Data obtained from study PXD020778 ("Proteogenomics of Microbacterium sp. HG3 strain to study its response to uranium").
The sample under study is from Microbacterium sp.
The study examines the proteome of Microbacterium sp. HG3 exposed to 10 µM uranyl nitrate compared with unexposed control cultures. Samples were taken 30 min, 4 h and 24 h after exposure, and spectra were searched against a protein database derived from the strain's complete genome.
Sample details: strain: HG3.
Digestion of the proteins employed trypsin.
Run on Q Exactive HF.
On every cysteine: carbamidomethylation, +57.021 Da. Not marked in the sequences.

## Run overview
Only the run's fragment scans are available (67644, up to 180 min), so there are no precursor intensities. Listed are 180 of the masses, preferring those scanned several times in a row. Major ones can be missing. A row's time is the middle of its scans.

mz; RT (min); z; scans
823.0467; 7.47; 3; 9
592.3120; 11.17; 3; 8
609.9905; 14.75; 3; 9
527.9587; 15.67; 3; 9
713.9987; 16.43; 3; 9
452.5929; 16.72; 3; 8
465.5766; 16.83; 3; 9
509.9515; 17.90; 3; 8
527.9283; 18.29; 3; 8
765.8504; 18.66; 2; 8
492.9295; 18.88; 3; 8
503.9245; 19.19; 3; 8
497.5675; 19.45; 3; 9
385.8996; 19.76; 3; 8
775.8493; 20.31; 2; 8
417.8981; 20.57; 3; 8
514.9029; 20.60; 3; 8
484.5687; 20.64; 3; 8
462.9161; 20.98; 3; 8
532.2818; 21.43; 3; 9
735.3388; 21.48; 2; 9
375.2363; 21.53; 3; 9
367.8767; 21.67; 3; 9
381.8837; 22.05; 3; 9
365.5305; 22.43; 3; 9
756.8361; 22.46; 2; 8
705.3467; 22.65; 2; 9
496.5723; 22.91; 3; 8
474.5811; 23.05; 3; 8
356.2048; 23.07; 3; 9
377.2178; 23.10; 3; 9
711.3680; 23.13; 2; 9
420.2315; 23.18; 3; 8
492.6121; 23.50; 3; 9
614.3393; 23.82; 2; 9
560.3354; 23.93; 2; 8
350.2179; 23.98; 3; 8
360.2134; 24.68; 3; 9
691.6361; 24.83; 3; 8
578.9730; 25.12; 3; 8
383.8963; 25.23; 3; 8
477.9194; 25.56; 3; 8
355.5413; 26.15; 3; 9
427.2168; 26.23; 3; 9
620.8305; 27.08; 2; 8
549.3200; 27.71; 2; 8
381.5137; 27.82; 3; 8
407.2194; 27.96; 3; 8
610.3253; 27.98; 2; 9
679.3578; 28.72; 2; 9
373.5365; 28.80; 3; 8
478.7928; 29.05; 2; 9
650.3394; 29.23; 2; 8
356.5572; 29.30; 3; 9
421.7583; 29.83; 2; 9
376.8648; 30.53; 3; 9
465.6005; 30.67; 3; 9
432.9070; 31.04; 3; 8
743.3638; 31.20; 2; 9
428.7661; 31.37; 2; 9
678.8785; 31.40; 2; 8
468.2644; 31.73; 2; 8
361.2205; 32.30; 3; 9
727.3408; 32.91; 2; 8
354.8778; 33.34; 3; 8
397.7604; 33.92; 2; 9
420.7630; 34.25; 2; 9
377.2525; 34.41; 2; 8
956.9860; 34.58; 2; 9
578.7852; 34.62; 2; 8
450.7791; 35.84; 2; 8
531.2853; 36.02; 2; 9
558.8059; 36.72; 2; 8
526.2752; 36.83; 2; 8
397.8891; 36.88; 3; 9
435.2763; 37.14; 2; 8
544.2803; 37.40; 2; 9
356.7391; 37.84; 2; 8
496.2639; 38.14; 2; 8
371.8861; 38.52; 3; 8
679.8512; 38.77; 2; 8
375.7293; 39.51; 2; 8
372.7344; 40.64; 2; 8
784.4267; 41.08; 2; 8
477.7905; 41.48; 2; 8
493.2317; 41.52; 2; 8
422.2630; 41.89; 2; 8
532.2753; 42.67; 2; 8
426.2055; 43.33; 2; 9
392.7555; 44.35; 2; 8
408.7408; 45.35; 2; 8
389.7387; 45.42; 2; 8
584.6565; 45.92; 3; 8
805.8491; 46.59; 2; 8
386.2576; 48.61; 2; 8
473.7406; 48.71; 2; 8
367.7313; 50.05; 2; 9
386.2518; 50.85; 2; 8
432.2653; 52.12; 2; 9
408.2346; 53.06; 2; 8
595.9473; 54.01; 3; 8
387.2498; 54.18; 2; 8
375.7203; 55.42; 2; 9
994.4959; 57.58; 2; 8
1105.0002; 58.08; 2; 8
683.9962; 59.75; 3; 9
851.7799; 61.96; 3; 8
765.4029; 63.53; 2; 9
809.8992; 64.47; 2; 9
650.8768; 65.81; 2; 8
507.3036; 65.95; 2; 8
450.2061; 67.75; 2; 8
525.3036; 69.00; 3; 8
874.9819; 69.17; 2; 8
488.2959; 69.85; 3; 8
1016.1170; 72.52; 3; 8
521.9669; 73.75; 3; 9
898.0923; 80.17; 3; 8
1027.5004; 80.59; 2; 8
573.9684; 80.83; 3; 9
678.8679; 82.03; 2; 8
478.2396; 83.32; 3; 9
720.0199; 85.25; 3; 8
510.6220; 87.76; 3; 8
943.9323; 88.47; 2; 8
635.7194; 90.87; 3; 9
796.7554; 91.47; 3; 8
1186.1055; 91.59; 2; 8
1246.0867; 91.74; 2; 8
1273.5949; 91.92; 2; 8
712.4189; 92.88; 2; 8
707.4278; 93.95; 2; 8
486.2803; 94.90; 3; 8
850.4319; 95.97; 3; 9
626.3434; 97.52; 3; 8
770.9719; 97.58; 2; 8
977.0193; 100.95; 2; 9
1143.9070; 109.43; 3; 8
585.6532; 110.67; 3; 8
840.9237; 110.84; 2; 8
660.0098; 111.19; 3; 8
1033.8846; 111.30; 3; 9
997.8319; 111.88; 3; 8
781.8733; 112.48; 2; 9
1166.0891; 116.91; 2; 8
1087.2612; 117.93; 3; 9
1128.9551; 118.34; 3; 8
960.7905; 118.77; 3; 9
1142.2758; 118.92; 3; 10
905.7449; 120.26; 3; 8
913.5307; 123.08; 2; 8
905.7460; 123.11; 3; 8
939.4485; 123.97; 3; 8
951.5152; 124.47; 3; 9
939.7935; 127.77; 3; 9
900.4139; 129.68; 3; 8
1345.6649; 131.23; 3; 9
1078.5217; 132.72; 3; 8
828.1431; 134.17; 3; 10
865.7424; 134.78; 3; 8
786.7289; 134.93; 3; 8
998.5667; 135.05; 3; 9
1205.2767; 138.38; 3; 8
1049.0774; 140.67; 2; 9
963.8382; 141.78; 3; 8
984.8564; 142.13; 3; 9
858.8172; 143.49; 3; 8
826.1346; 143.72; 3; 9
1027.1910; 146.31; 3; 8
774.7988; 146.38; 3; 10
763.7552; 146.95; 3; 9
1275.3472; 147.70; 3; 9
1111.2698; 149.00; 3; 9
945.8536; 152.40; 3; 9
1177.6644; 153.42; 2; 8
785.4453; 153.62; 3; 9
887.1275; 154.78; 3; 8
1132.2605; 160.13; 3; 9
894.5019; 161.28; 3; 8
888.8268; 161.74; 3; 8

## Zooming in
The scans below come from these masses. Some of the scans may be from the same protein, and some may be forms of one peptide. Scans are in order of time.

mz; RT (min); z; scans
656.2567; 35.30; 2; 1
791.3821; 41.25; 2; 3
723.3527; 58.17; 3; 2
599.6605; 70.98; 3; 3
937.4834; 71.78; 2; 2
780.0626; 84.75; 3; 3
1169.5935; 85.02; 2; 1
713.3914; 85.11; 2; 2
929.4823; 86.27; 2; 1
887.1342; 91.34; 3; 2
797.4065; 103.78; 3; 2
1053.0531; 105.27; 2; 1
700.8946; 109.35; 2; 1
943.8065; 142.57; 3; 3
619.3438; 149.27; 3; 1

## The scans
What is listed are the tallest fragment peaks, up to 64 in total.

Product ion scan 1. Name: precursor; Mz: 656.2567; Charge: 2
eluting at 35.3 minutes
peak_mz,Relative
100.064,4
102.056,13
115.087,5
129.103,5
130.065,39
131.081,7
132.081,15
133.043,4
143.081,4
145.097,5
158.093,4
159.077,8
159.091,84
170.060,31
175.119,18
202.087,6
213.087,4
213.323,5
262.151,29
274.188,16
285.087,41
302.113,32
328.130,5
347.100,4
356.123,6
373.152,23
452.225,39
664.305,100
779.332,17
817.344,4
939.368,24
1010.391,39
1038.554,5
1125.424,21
Labelled peaks: 175.119: y1 +R, 452.225: y4 +GGY, 664.305: y6 +PD, 779.332: y7 +D, 939.368: y8 +C, 1010.391: y9 +A, 1125.424: y10 +D, 302.113: b2 +WD, 373.152: b3 +A, 158.093: y1-17, 213.087: DP internal, 347.100: DAC internal, 133.043: C(cam) immonium, 159.091: W immonium
Best match: WDACDPDGGYR [very strong, 99%]

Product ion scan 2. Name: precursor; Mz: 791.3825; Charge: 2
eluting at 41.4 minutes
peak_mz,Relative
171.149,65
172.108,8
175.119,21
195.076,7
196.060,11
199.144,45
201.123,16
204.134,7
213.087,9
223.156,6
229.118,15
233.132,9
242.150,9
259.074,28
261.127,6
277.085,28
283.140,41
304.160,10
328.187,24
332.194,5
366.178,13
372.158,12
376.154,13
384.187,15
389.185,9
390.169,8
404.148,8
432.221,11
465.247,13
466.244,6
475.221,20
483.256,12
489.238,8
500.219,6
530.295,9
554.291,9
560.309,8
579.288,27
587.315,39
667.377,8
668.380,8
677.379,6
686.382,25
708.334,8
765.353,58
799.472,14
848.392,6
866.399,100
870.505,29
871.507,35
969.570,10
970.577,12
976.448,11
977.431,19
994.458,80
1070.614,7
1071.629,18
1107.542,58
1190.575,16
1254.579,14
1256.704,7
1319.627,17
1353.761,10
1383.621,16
Labelled peaks: 175.119: y1 +R, 304.160: y2 +E, 432.221: y3 +Q, 579.288: y4 +F, 708.334: y5 +E, 765.353: y6 +G, 866.399: y7 +T, 994.458: y8 +Q, 1107.542: y9 +L, 1254.579: y10 +M[Oxidation], 1383.621: y11 +E, 199.144: b2 +VV, 328.187: b3 +E, 475.221: b4 +M[Oxidation], 848.392: y7-18, 976.448: y8-18, 977.431: y8-17, 1190.575: y10-64, 1319.627: y11-64, 171.149: a2, 233.132: M[Oxidation]L-28 internal, 242.150: LQ internal, 259.074: EM[Oxidation]-18 internal, 261.127: M[Oxidation]L internal, 277.085: EM[Oxidation] internal, 372.158: EM[Oxidation]L-18 internal, 376.154: VEM[Oxidation] internal, 389.185: M[Oxidation]LQ internal, 390.169: EM[Oxidation]L internal, 489.238: VEM[Oxidation]L internal
Best match: VVEM[Oxidation]LQTGEFQER [very strong, 99%]
Source protein: ornithine aminotransferase (rocD, A0AAJ5VAC7, Microbacterium maritypicum)
Likely co-fragmented peptide: VEPGQTVAIVGPTGAGK, 2+, precursor 790.94. Ions: 204.134: y2, 229.118: b2, 332.194: y4, 530.295: y6, 587.315: y7, 686.382: y8, 799.472: y9, 870.505: y10, 969.570: y11, 1070.614: y12

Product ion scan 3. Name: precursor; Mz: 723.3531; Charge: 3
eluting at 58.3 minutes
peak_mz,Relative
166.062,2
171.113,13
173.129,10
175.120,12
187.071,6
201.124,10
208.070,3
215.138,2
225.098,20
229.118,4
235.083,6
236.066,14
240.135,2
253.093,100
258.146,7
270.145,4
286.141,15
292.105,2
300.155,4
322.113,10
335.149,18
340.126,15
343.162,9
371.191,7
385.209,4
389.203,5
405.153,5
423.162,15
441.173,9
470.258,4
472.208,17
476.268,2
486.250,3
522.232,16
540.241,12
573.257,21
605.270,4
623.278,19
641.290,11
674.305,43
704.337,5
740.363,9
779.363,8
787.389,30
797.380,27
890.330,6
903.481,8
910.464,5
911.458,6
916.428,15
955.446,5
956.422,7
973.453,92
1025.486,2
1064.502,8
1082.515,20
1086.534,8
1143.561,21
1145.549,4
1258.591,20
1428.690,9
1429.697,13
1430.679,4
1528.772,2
Labelled peaks: 175.120: y1 +R, 335.149: y2 +C, 472.208: y3 +H, 573.257: y4 +T, 674.305: y5 +T, 787.389: y6 +L, 916.428: y7 +E, 973.453: y8 +G, 1086.534: y9 +I, 1143.561: y10 +G, 1258.591: y11 +D, 1428.690: y13 +GI, 253.093: b2 +DH, 340.126: b3 +S, 441.173: b4 +T, 540.241: b5 +V, 641.290: b6 +T, 740.363: b7 +V, 797.380: b8 +G, 910.464: b9 +I, 1025.486: b10 +D, 1082.515: b11 +G, 955.446: y8-18, 956.422: y8-17, 235.083: b2-18, 322.113: b3-18, 423.162: b4-18, 522.232: b5-18, 623.278: b6-18, 779.363: b8-18, 1064.502: b11-18, 225.098: a2, 171.113: GI internal, 173.129: TV-28 internal, 187.071: GE internal, 201.124: TV internal, 215.138: LT internal, 229.118: ID internal, 240.135: TVG-18 internal, 258.146: TVG internal, 286.141: GID internal, 300.155: IGE internal, 343.162: GIDG internal, 385.209: VGID internal, 389.203: STVT internal, 1429.697: y13+i
Best match: DHSTVTVGIDGIGELTTHCR [very strong, 99%]
Source protein: Fumarylacetoacetate hydrolase family protein (PWF71_09760, A0AAJ5V8H9, Microbacterium maritypicum)

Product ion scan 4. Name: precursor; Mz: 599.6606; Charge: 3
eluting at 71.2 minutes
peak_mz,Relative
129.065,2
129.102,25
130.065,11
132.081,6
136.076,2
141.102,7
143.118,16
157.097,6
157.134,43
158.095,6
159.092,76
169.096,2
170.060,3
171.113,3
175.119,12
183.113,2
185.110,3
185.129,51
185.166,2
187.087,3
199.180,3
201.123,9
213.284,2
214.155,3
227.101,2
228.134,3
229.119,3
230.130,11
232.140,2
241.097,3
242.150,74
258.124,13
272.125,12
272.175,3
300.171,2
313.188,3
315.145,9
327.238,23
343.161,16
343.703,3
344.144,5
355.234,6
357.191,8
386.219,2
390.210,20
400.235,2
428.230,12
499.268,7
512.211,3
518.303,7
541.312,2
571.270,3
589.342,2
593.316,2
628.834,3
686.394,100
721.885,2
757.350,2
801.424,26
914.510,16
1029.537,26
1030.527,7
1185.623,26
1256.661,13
Labelled peaks: 175.119: y1 +R, 232.140: y2 +G, 390.210: y4 +GT, 518.303: y5 +K, 589.342: y6 +A, 686.394: y7 +P, 343.703: y7^2, 801.424: y8 +D, 914.510: y9 +I, 1029.537: y10 +D, 1185.623: y12 +GV, 593.316: y12^2, 1256.661: y13 +A, 628.834: y13^2, 185.129: b2 +IA, 242.150: b3 +G, 355.234: b4 +L, 541.312: b5 +W, 157.134: a2, 214.155: a3, 327.238: a4, 129.065: AG internal, 129.102: GV-28 internal, 141.102: PA-28 internal, 143.118: GL-28 internal, 157.097: GV internal, 169.096: PA internal, 171.113: GL internal, 201.123: DI-28 internal, 228.134: AGV internal, 229.119: DI internal, 230.130: WA-28 internal, 258.124: WA internal, 272.125: GVD internal, 272.175: LW-28 internal, 300.171: LW internal, 315.145: WAG internal, 343.161: AGVD internal, 344.144: DID internal, 357.191: GLW internal, 428.230: AGLW internal, 159.092: W immonium
Best match: IAGLWAGVDIDPAKGTGR [very strong, 99%]
Source protein: ornithine aminotransferase (rocD, A0AAJ5VAC7, Microbacterium maritypicum)

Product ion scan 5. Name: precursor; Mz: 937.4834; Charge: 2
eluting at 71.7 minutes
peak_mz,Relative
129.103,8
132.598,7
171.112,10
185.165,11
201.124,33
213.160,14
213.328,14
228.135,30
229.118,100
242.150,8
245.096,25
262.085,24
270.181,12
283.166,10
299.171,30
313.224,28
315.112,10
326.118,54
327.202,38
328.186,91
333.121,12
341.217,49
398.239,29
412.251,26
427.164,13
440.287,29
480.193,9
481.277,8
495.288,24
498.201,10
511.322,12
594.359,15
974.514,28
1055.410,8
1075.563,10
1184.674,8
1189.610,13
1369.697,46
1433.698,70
Labelled peaks: 974.514: y10, 1075.563: y11 +T, 1189.610: y12 +N, 1433.698: y14 +PM[Oxidation], 229.118: b2 +DL, 328.186: b3 +V, 129.103: y1-18, 1369.697: y14-64, 201.124: a2
Best match: DLVLPM[Oxidation]NTGAEAVETGIK [strong, 90%]
Source protein: ornithine aminotransferase (rocD, A0AAJ5VAC7, Microbacterium maritypicum)

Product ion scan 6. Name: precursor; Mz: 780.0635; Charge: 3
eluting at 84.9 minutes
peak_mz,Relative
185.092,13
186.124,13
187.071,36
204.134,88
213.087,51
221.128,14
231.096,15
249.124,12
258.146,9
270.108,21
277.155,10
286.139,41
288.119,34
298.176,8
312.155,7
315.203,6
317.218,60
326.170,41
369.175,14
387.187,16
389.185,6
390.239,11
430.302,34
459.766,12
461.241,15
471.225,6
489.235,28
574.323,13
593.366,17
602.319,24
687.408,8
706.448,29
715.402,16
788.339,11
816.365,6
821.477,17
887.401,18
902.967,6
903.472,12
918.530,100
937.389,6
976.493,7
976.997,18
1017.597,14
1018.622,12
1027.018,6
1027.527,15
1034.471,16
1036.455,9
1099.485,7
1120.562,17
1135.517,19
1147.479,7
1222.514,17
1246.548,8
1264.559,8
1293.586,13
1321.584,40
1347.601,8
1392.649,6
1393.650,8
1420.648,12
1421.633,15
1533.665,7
Labelled peaks: 204.134: y2 +GK, 317.218: y3 +L, 430.302: y4 +L, 593.366: y5 +Y, 706.448: y6 +L, 821.477: y7 +D, 918.530: y8 +P, 459.766: y8^2, 1017.597: y9 +V, 902.967: y16^2, 976.493: y17^2 +F, 1027.018: y18^2 +T, 286.139: b3 +VGE, 387.187: b4 +T, 1036.455: b9, 1222.514: b11 +EG, 1321.584: b12 +V, 1420.648: b13 +V, 186.124: y2-18, 369.175: b4-18, 1147.479: b10-18, 258.146: a3, 1293.586: a12, 1392.649: a13, 185.092: PD-28 internal, 187.071: GE internal, 213.087: PD internal, 221.128: TF-28 internal, 231.096: ET internal, 249.124: TF internal, 270.108: GET-18 internal, 277.155: LY internal, 288.119: GET internal, 312.155: VPD internal, 326.170: PDL internal, 390.239: LYL internal, 489.235: PDLY internal, 602.319: PDLYL internal, 715.402: PDLYLL internal, 903.472: y16^2+i, 1393.650: a13+i
Best match: VGETFACDREGVVPDLYLLGK [very strong, 99%]
Source protein: ornithine aminotransferase (rocD, A0AAJ5VAC7, Microbacterium maritypicum)

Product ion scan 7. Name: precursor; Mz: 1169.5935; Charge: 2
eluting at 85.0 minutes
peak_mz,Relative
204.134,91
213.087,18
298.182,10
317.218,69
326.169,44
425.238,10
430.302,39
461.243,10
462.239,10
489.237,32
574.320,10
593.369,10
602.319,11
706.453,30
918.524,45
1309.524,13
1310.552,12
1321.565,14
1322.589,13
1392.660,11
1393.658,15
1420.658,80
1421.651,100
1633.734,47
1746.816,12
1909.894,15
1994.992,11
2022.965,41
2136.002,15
The same neutral mass as scan 6, in a different charge state and at about the same time. Shared peaks include scan 6's b12, b13, y2, y3, y4, y5, y6 and y8.
Labelled peaks: 204.134: y2 +GK, 317.218: y3 +L, 430.302: y4 +L, 593.369: y5 +Y, 706.453: y6 +L, 918.524: y8 +PD, 1321.565: b12, 1420.658: b13 +V, 1392.660: a13, 213.087: PD internal, 326.169: PDL internal, 425.238: VPDL internal, 489.237: PDLY internal, 602.319: PDLYL internal, 1393.658: a13+i, 1421.651: b13+i
Best match: VGETFACDREGVVPDLYLLGK [strong, 90%]
Source protein: ornithine aminotransferase (rocD, A0AAJ5VAC7, Microbacterium maritypicum)

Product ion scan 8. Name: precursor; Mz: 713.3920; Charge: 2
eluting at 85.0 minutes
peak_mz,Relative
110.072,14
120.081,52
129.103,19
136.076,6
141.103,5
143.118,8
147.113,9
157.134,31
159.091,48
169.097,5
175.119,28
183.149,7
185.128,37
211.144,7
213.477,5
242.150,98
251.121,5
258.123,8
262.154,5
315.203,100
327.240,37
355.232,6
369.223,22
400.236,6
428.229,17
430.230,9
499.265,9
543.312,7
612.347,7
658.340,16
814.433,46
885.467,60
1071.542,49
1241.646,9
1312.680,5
Relative to scan 4, this peptide measures about 371.19 Da lighter. Recurring here: that scan's b2, b3 and b4. Shifted by that mass: that scan's y5 to 147.113 (y1 here), y7 to 315.203 (y3 here), y8 to 430.230 (y4 here), y9 to 543.312 (y5 here), y10 to 658.340 (y6 here).
Labelled peaks: 147.113: y1 +K, 315.203: y3 +PA, 430.230: y4 +D, 543.312: y5 +I, 658.340: y6 +D, 814.433: y8 +GV, 885.467: y9 +A, 1071.542: y10 +W, 1241.646: y12 +GL, 1312.680: y13 +A, 185.128: b2 +IA, 242.150: b3 +G, 355.232: b4 +L, 612.347: b6 +WA, 129.103: y1-18, 157.134: a2, 327.240: a4, 141.103: PA-28 internal, 169.097: PA internal, 258.123: WA internal, 428.229: AGLW internal, 159.091: W immonium
Best match: IAGLWAGVDIDPAK [very strong, 99%]
Source protein: ornithine aminotransferase (rocD, A0AAJ5VAC7, Microbacterium maritypicum)

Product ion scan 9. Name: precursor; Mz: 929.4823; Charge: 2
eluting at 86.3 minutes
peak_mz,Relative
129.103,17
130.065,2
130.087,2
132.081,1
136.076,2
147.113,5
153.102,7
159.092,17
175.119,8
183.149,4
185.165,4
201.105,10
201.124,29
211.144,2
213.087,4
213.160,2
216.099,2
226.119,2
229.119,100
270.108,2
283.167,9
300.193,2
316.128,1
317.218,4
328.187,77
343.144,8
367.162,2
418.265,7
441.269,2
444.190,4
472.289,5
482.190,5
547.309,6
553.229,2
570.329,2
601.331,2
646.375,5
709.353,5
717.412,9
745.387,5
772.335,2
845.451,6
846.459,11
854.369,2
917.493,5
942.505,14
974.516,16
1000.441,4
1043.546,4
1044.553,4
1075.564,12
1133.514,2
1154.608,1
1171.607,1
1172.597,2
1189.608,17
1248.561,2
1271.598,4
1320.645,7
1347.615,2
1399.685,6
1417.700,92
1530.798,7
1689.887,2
Against scan 5, the neutral mass is about 16.00 Da lighter. The peaks in common include scan 5's b2, b3, y10, y11 and y12. Moved by the same mass: scan 5's y14 to 1417.700.
Labelled peaks: 147.113: y1 +K, 317.218: y3 +GI, 418.265: y4 +T, 547.309: y5 +E, 646.375: y6 +V, 717.412: y7 +A, 846.459: y8 +E, 917.493: y9 +A, 974.516: y10 +G, 1075.564: y11 +T, 1189.608: y12 +N, 1320.645: y13 +M, 1417.700: y14 +P, 709.353: y14^2, 1530.798: y15 +L, 229.119: b2 +DL, 328.187: b3 +V, 441.269: b4 +L, 129.103: y1-18, 130.087: y1-17, 1399.685: y14-18, 201.124: a2, 300.193: a3, 183.149: LP-28 internal, 185.165: LV-28 internal, 211.144: LP internal, 213.160: LV internal, 216.099: NT internal, 343.144: PMN internal, 444.190: PMNT internal
Best match: DLVLPMNTGAEAVETGIK [very strong, 99%]
Source protein: ornithine aminotransferase (rocD, A0AAJ5VAC7, Microbacterium maritypicum)

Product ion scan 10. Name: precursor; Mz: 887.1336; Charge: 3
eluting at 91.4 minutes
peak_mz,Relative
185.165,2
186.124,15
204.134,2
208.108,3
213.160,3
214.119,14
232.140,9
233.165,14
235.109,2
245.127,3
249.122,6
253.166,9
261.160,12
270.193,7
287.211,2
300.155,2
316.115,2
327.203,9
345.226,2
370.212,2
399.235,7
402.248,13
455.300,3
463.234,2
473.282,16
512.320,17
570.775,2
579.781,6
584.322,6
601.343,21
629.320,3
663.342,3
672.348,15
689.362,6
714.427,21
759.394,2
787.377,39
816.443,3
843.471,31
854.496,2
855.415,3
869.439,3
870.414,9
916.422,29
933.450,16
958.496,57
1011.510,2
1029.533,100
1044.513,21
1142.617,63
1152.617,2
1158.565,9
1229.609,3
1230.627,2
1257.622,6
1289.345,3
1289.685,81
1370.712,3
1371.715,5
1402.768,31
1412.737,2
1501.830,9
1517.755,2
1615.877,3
Labelled peaks: 232.140: y2 +GR, 345.226: y3 +L, 402.248: y4 +G, 473.282: y5 +A, 601.343: y6 +Q, 714.427: y7 +I, 843.471: y8 +E, 958.496: y9 +D, 1029.533: y10 +A, 1142.617: y11 +I, 1289.685: y12 +F, 1402.768: y13 +L, 1501.830: y14 +V, 1615.877: y15 +N, 270.193: b2 +IR, 399.235: b3 +E, 512.320: b4 +I, 672.348: b5 +C, 787.377: b6 +D, 916.422: b7 +E, 1044.513: b8 +K, 1158.565: b9 +N, 579.781: b9^2, 1257.622: b10 +V, 629.320: b10^2, 1370.712: b11 +L, 759.394: b12^2 +F, 584.322: y6-17, 253.166: b2-17, 570.775: b9-18^2, 185.165: VL-28 internal, 186.124: NV-28 internal, 213.160: VL internal, 214.119: NV internal, 233.165: LF-28 internal, 261.160: LF internal, 300.155: IAD internal, 316.115: ADE internal, 327.203: NVL internal, 455.300: KNVL internal, 1371.715: b11+i
Best match: IREICDEKNVLFIADEIQAGLGR [very strong, 99%]
Source protein: ornithine aminotransferase (rocD, A0AAJ5VAC7, Microbacterium maritypicum)

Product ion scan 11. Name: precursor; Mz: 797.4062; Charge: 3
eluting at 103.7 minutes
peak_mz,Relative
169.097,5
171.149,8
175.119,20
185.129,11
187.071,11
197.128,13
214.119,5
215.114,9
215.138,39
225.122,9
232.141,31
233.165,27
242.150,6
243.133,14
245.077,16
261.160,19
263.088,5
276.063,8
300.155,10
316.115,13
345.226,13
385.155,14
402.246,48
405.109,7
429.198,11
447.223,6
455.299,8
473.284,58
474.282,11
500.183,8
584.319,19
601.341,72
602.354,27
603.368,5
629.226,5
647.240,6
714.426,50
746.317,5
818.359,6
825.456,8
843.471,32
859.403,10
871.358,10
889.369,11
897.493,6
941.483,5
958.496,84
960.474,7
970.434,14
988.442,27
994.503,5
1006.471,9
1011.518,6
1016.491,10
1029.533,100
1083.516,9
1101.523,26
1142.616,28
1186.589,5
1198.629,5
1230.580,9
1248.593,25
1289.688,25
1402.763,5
Compared with scan 10, the neutral mass is about 269.18 Da lighter. The peaks in common include scan 10's y6, y7, y8, y9, y10, y11, y12 and y13. Moved by the same mass: that scan's b4 to 243.133 (b2 here), b7 to 647.240 (b5 here), b9 to 889.369 (b7 here), b10 to 988.442 (b8 here), b11 to 1101.523 (b9 here).
Labelled peaks: 175.119: y1 +R, 232.141: y2 +G, 345.226: y3 +L, 402.246: y4 +G, 473.284: y5 +A, 601.341: y6 +Q, 714.426: y7 +I, 843.471: y8 +E, 958.496: y9 +D, 1029.533: y10 +A, 1142.616: y11 +I, 1289.688: y12 +F, 1402.763: y13 +L, 243.133: b2 +EI, 647.240: b5 +CDE, 889.369: b7 +KN, 988.442: b8 +V, 1101.523: b9 +L, 1248.593: b10 +F, 215.114: y2-17, 584.319: y6-17, 825.456: y8-18, 1011.518: y10-18, 225.122: b2-18, 385.155: b3-18, 500.183: b4-18, 629.226: b5-18, 871.358: b7-18, 970.434: b8-18, 1083.516: b9-18, 1230.580: b10-18, 215.138: a2, 185.129: IA internal, 187.071: AD internal, 214.119: NV internal, 233.165: LF-28 internal, 242.150: IQ internal, 245.077: DE internal, 261.160: LF internal, 276.063: CD internal, 300.155: IAD internal, 316.115: ADE internal, 405.109: CDE internal, 429.198: IADE internal, 447.223: FIAD internal, 455.299: KNVL internal
Best match: EICDEKNVLFIADEIQAGLGR [very strong, 99%]
Source protein: ornithine aminotransferase (rocD, A0AAJ5VAC7, Microbacterium maritypicum)

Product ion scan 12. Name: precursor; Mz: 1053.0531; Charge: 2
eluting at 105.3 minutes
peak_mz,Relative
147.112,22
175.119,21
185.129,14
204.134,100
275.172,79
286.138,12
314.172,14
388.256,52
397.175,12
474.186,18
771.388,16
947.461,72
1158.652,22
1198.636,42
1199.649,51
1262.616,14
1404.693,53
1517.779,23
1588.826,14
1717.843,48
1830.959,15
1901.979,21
Labelled peaks: 147.112: y1 +K, 204.134: y2 +G, 275.172: y3 +A, 388.256: y4 +L, 1158.652: y12, 947.461: b8, 1262.616: b11 +PFA, 1404.693: b13 +AA, 1517.779: b14 +L, 1588.826: b15 +A, 1717.843: b16 +E, 1830.959: b17 +L, 1901.979: b18 +A, 185.129: AL internal, 314.172: LAE internal
Best match: AFQSDRLEPFAAALAELAGK [strong, 90%]
Source protein: ornithine aminotransferase (rocD, A0AAJ5VAC7, Microbacterium maritypicum)

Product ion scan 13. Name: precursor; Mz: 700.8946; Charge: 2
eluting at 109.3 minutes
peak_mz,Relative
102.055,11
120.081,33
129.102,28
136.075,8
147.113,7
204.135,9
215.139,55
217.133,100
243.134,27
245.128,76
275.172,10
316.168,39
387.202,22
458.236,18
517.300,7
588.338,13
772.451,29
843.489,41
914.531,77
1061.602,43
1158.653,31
Compared with scan 12, this peptide measures about 704.32 Da lighter. The peaks in common include that scan's y1, y2, y3 and y12.
Labelled peaks: 147.113: y1 +K, 204.135: y2 +G, 275.172: y3 +A, 517.300: y5 +EL, 588.338: y6 +A, 772.451: y8 +AL, 843.489: y9 +A, 914.531: y10 +A, 1061.602: y11 +F, 1158.653: y12 +P, 243.134: b2 +LE, 129.102: y1-18, 215.139: a2, 217.133: PF-28 internal, 245.128: PF internal, 316.168: PFA internal, 387.202: PFAA internal, 102.055: E immonium, 120.081: F immonium
Best match: LEPFAAALAELAGK [very strong, 99%]
Source protein: ornithine aminotransferase (rocD, A0AAJ5VAC7, Microbacterium maritypicum)

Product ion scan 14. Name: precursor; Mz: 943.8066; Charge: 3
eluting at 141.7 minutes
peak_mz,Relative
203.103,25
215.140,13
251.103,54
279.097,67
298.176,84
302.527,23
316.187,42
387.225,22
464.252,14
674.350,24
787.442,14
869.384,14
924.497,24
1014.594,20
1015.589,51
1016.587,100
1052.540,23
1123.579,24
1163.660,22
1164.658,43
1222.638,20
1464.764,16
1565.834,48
Labelled peaks: none made
Best match: no peptide assigned
Some peaks fit a peptide that may have been co-isolated: TTIAMGEESTEITLEVAQHLGDDLVR, 3+, precursor 943.47. Ions: 203.103: b2, 316.187: b3, 387.225: b4, 674.350: y6, 1123.579: y10, 1565.834: y14

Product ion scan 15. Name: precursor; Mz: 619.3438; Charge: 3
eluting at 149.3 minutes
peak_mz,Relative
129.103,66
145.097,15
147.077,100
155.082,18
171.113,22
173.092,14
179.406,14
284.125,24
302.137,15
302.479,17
Labelled peaks: 147.077: y2 +GA, 173.092: b2 +AT, 302.137: b3 +E, 155.082: b2-18, 284.125: b3-18, 145.097: a2, 171.113: AV internal
Best match: ATELDWAVEQLKLVLGA [weak, 60%]
Source protein: ornithine aminotransferase (rocD, A0AAJ5VAC7, Microbacterium maritypicum), if the peptide is right

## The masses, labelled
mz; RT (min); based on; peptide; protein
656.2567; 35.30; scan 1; WDACDPDGGYR; -
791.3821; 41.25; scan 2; VVEM[Oxidation]LQTGEFQER; rocD
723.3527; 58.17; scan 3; DHSTVTVGIDGIGELTTHCR; Fumarylacetoacetate hydrolase family protein (A0AAJ5V8H9)
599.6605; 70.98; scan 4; IAGLWAGVDIDPAKGTGR; rocD
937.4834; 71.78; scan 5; DLVLPM[Oxidation]NTGAEAVETGIK; rocD
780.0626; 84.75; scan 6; VGETFACDREGVVPDLYLLGK; rocD
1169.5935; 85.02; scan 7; VGETFACDREGVVPDLYLLGK; rocD
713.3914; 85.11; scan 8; IAGLWAGVDIDPAK; rocD
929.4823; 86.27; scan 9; DLVLPMNTGAEAVETGIK; rocD
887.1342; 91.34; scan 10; IREICDEKNVLFIADEIQAGLGR; rocD
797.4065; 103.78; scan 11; EICDEKNVLFIADEIQAGLGR; rocD
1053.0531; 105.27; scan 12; AFQSDRLEPFAAALAELAGK; rocD
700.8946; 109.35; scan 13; LEPFAAALAELAGK; rocD
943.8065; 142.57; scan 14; unknown; -
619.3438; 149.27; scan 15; ATELDWAVEQLKLVLGA (uncertain); rocD, if the peptide is right

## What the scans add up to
- Scans 2, 4, 5, 6, 7, 8, 9, 10, 11, 12 and 13: 9 peptides of ornithine aminotransferase (rocD, A0AAJ5VAC7, Microbacterium maritypicum). These scans cover residues 79-116, 213-256, 300-312 and 337-354 of its 401 residues. Scan 15 may belong here too.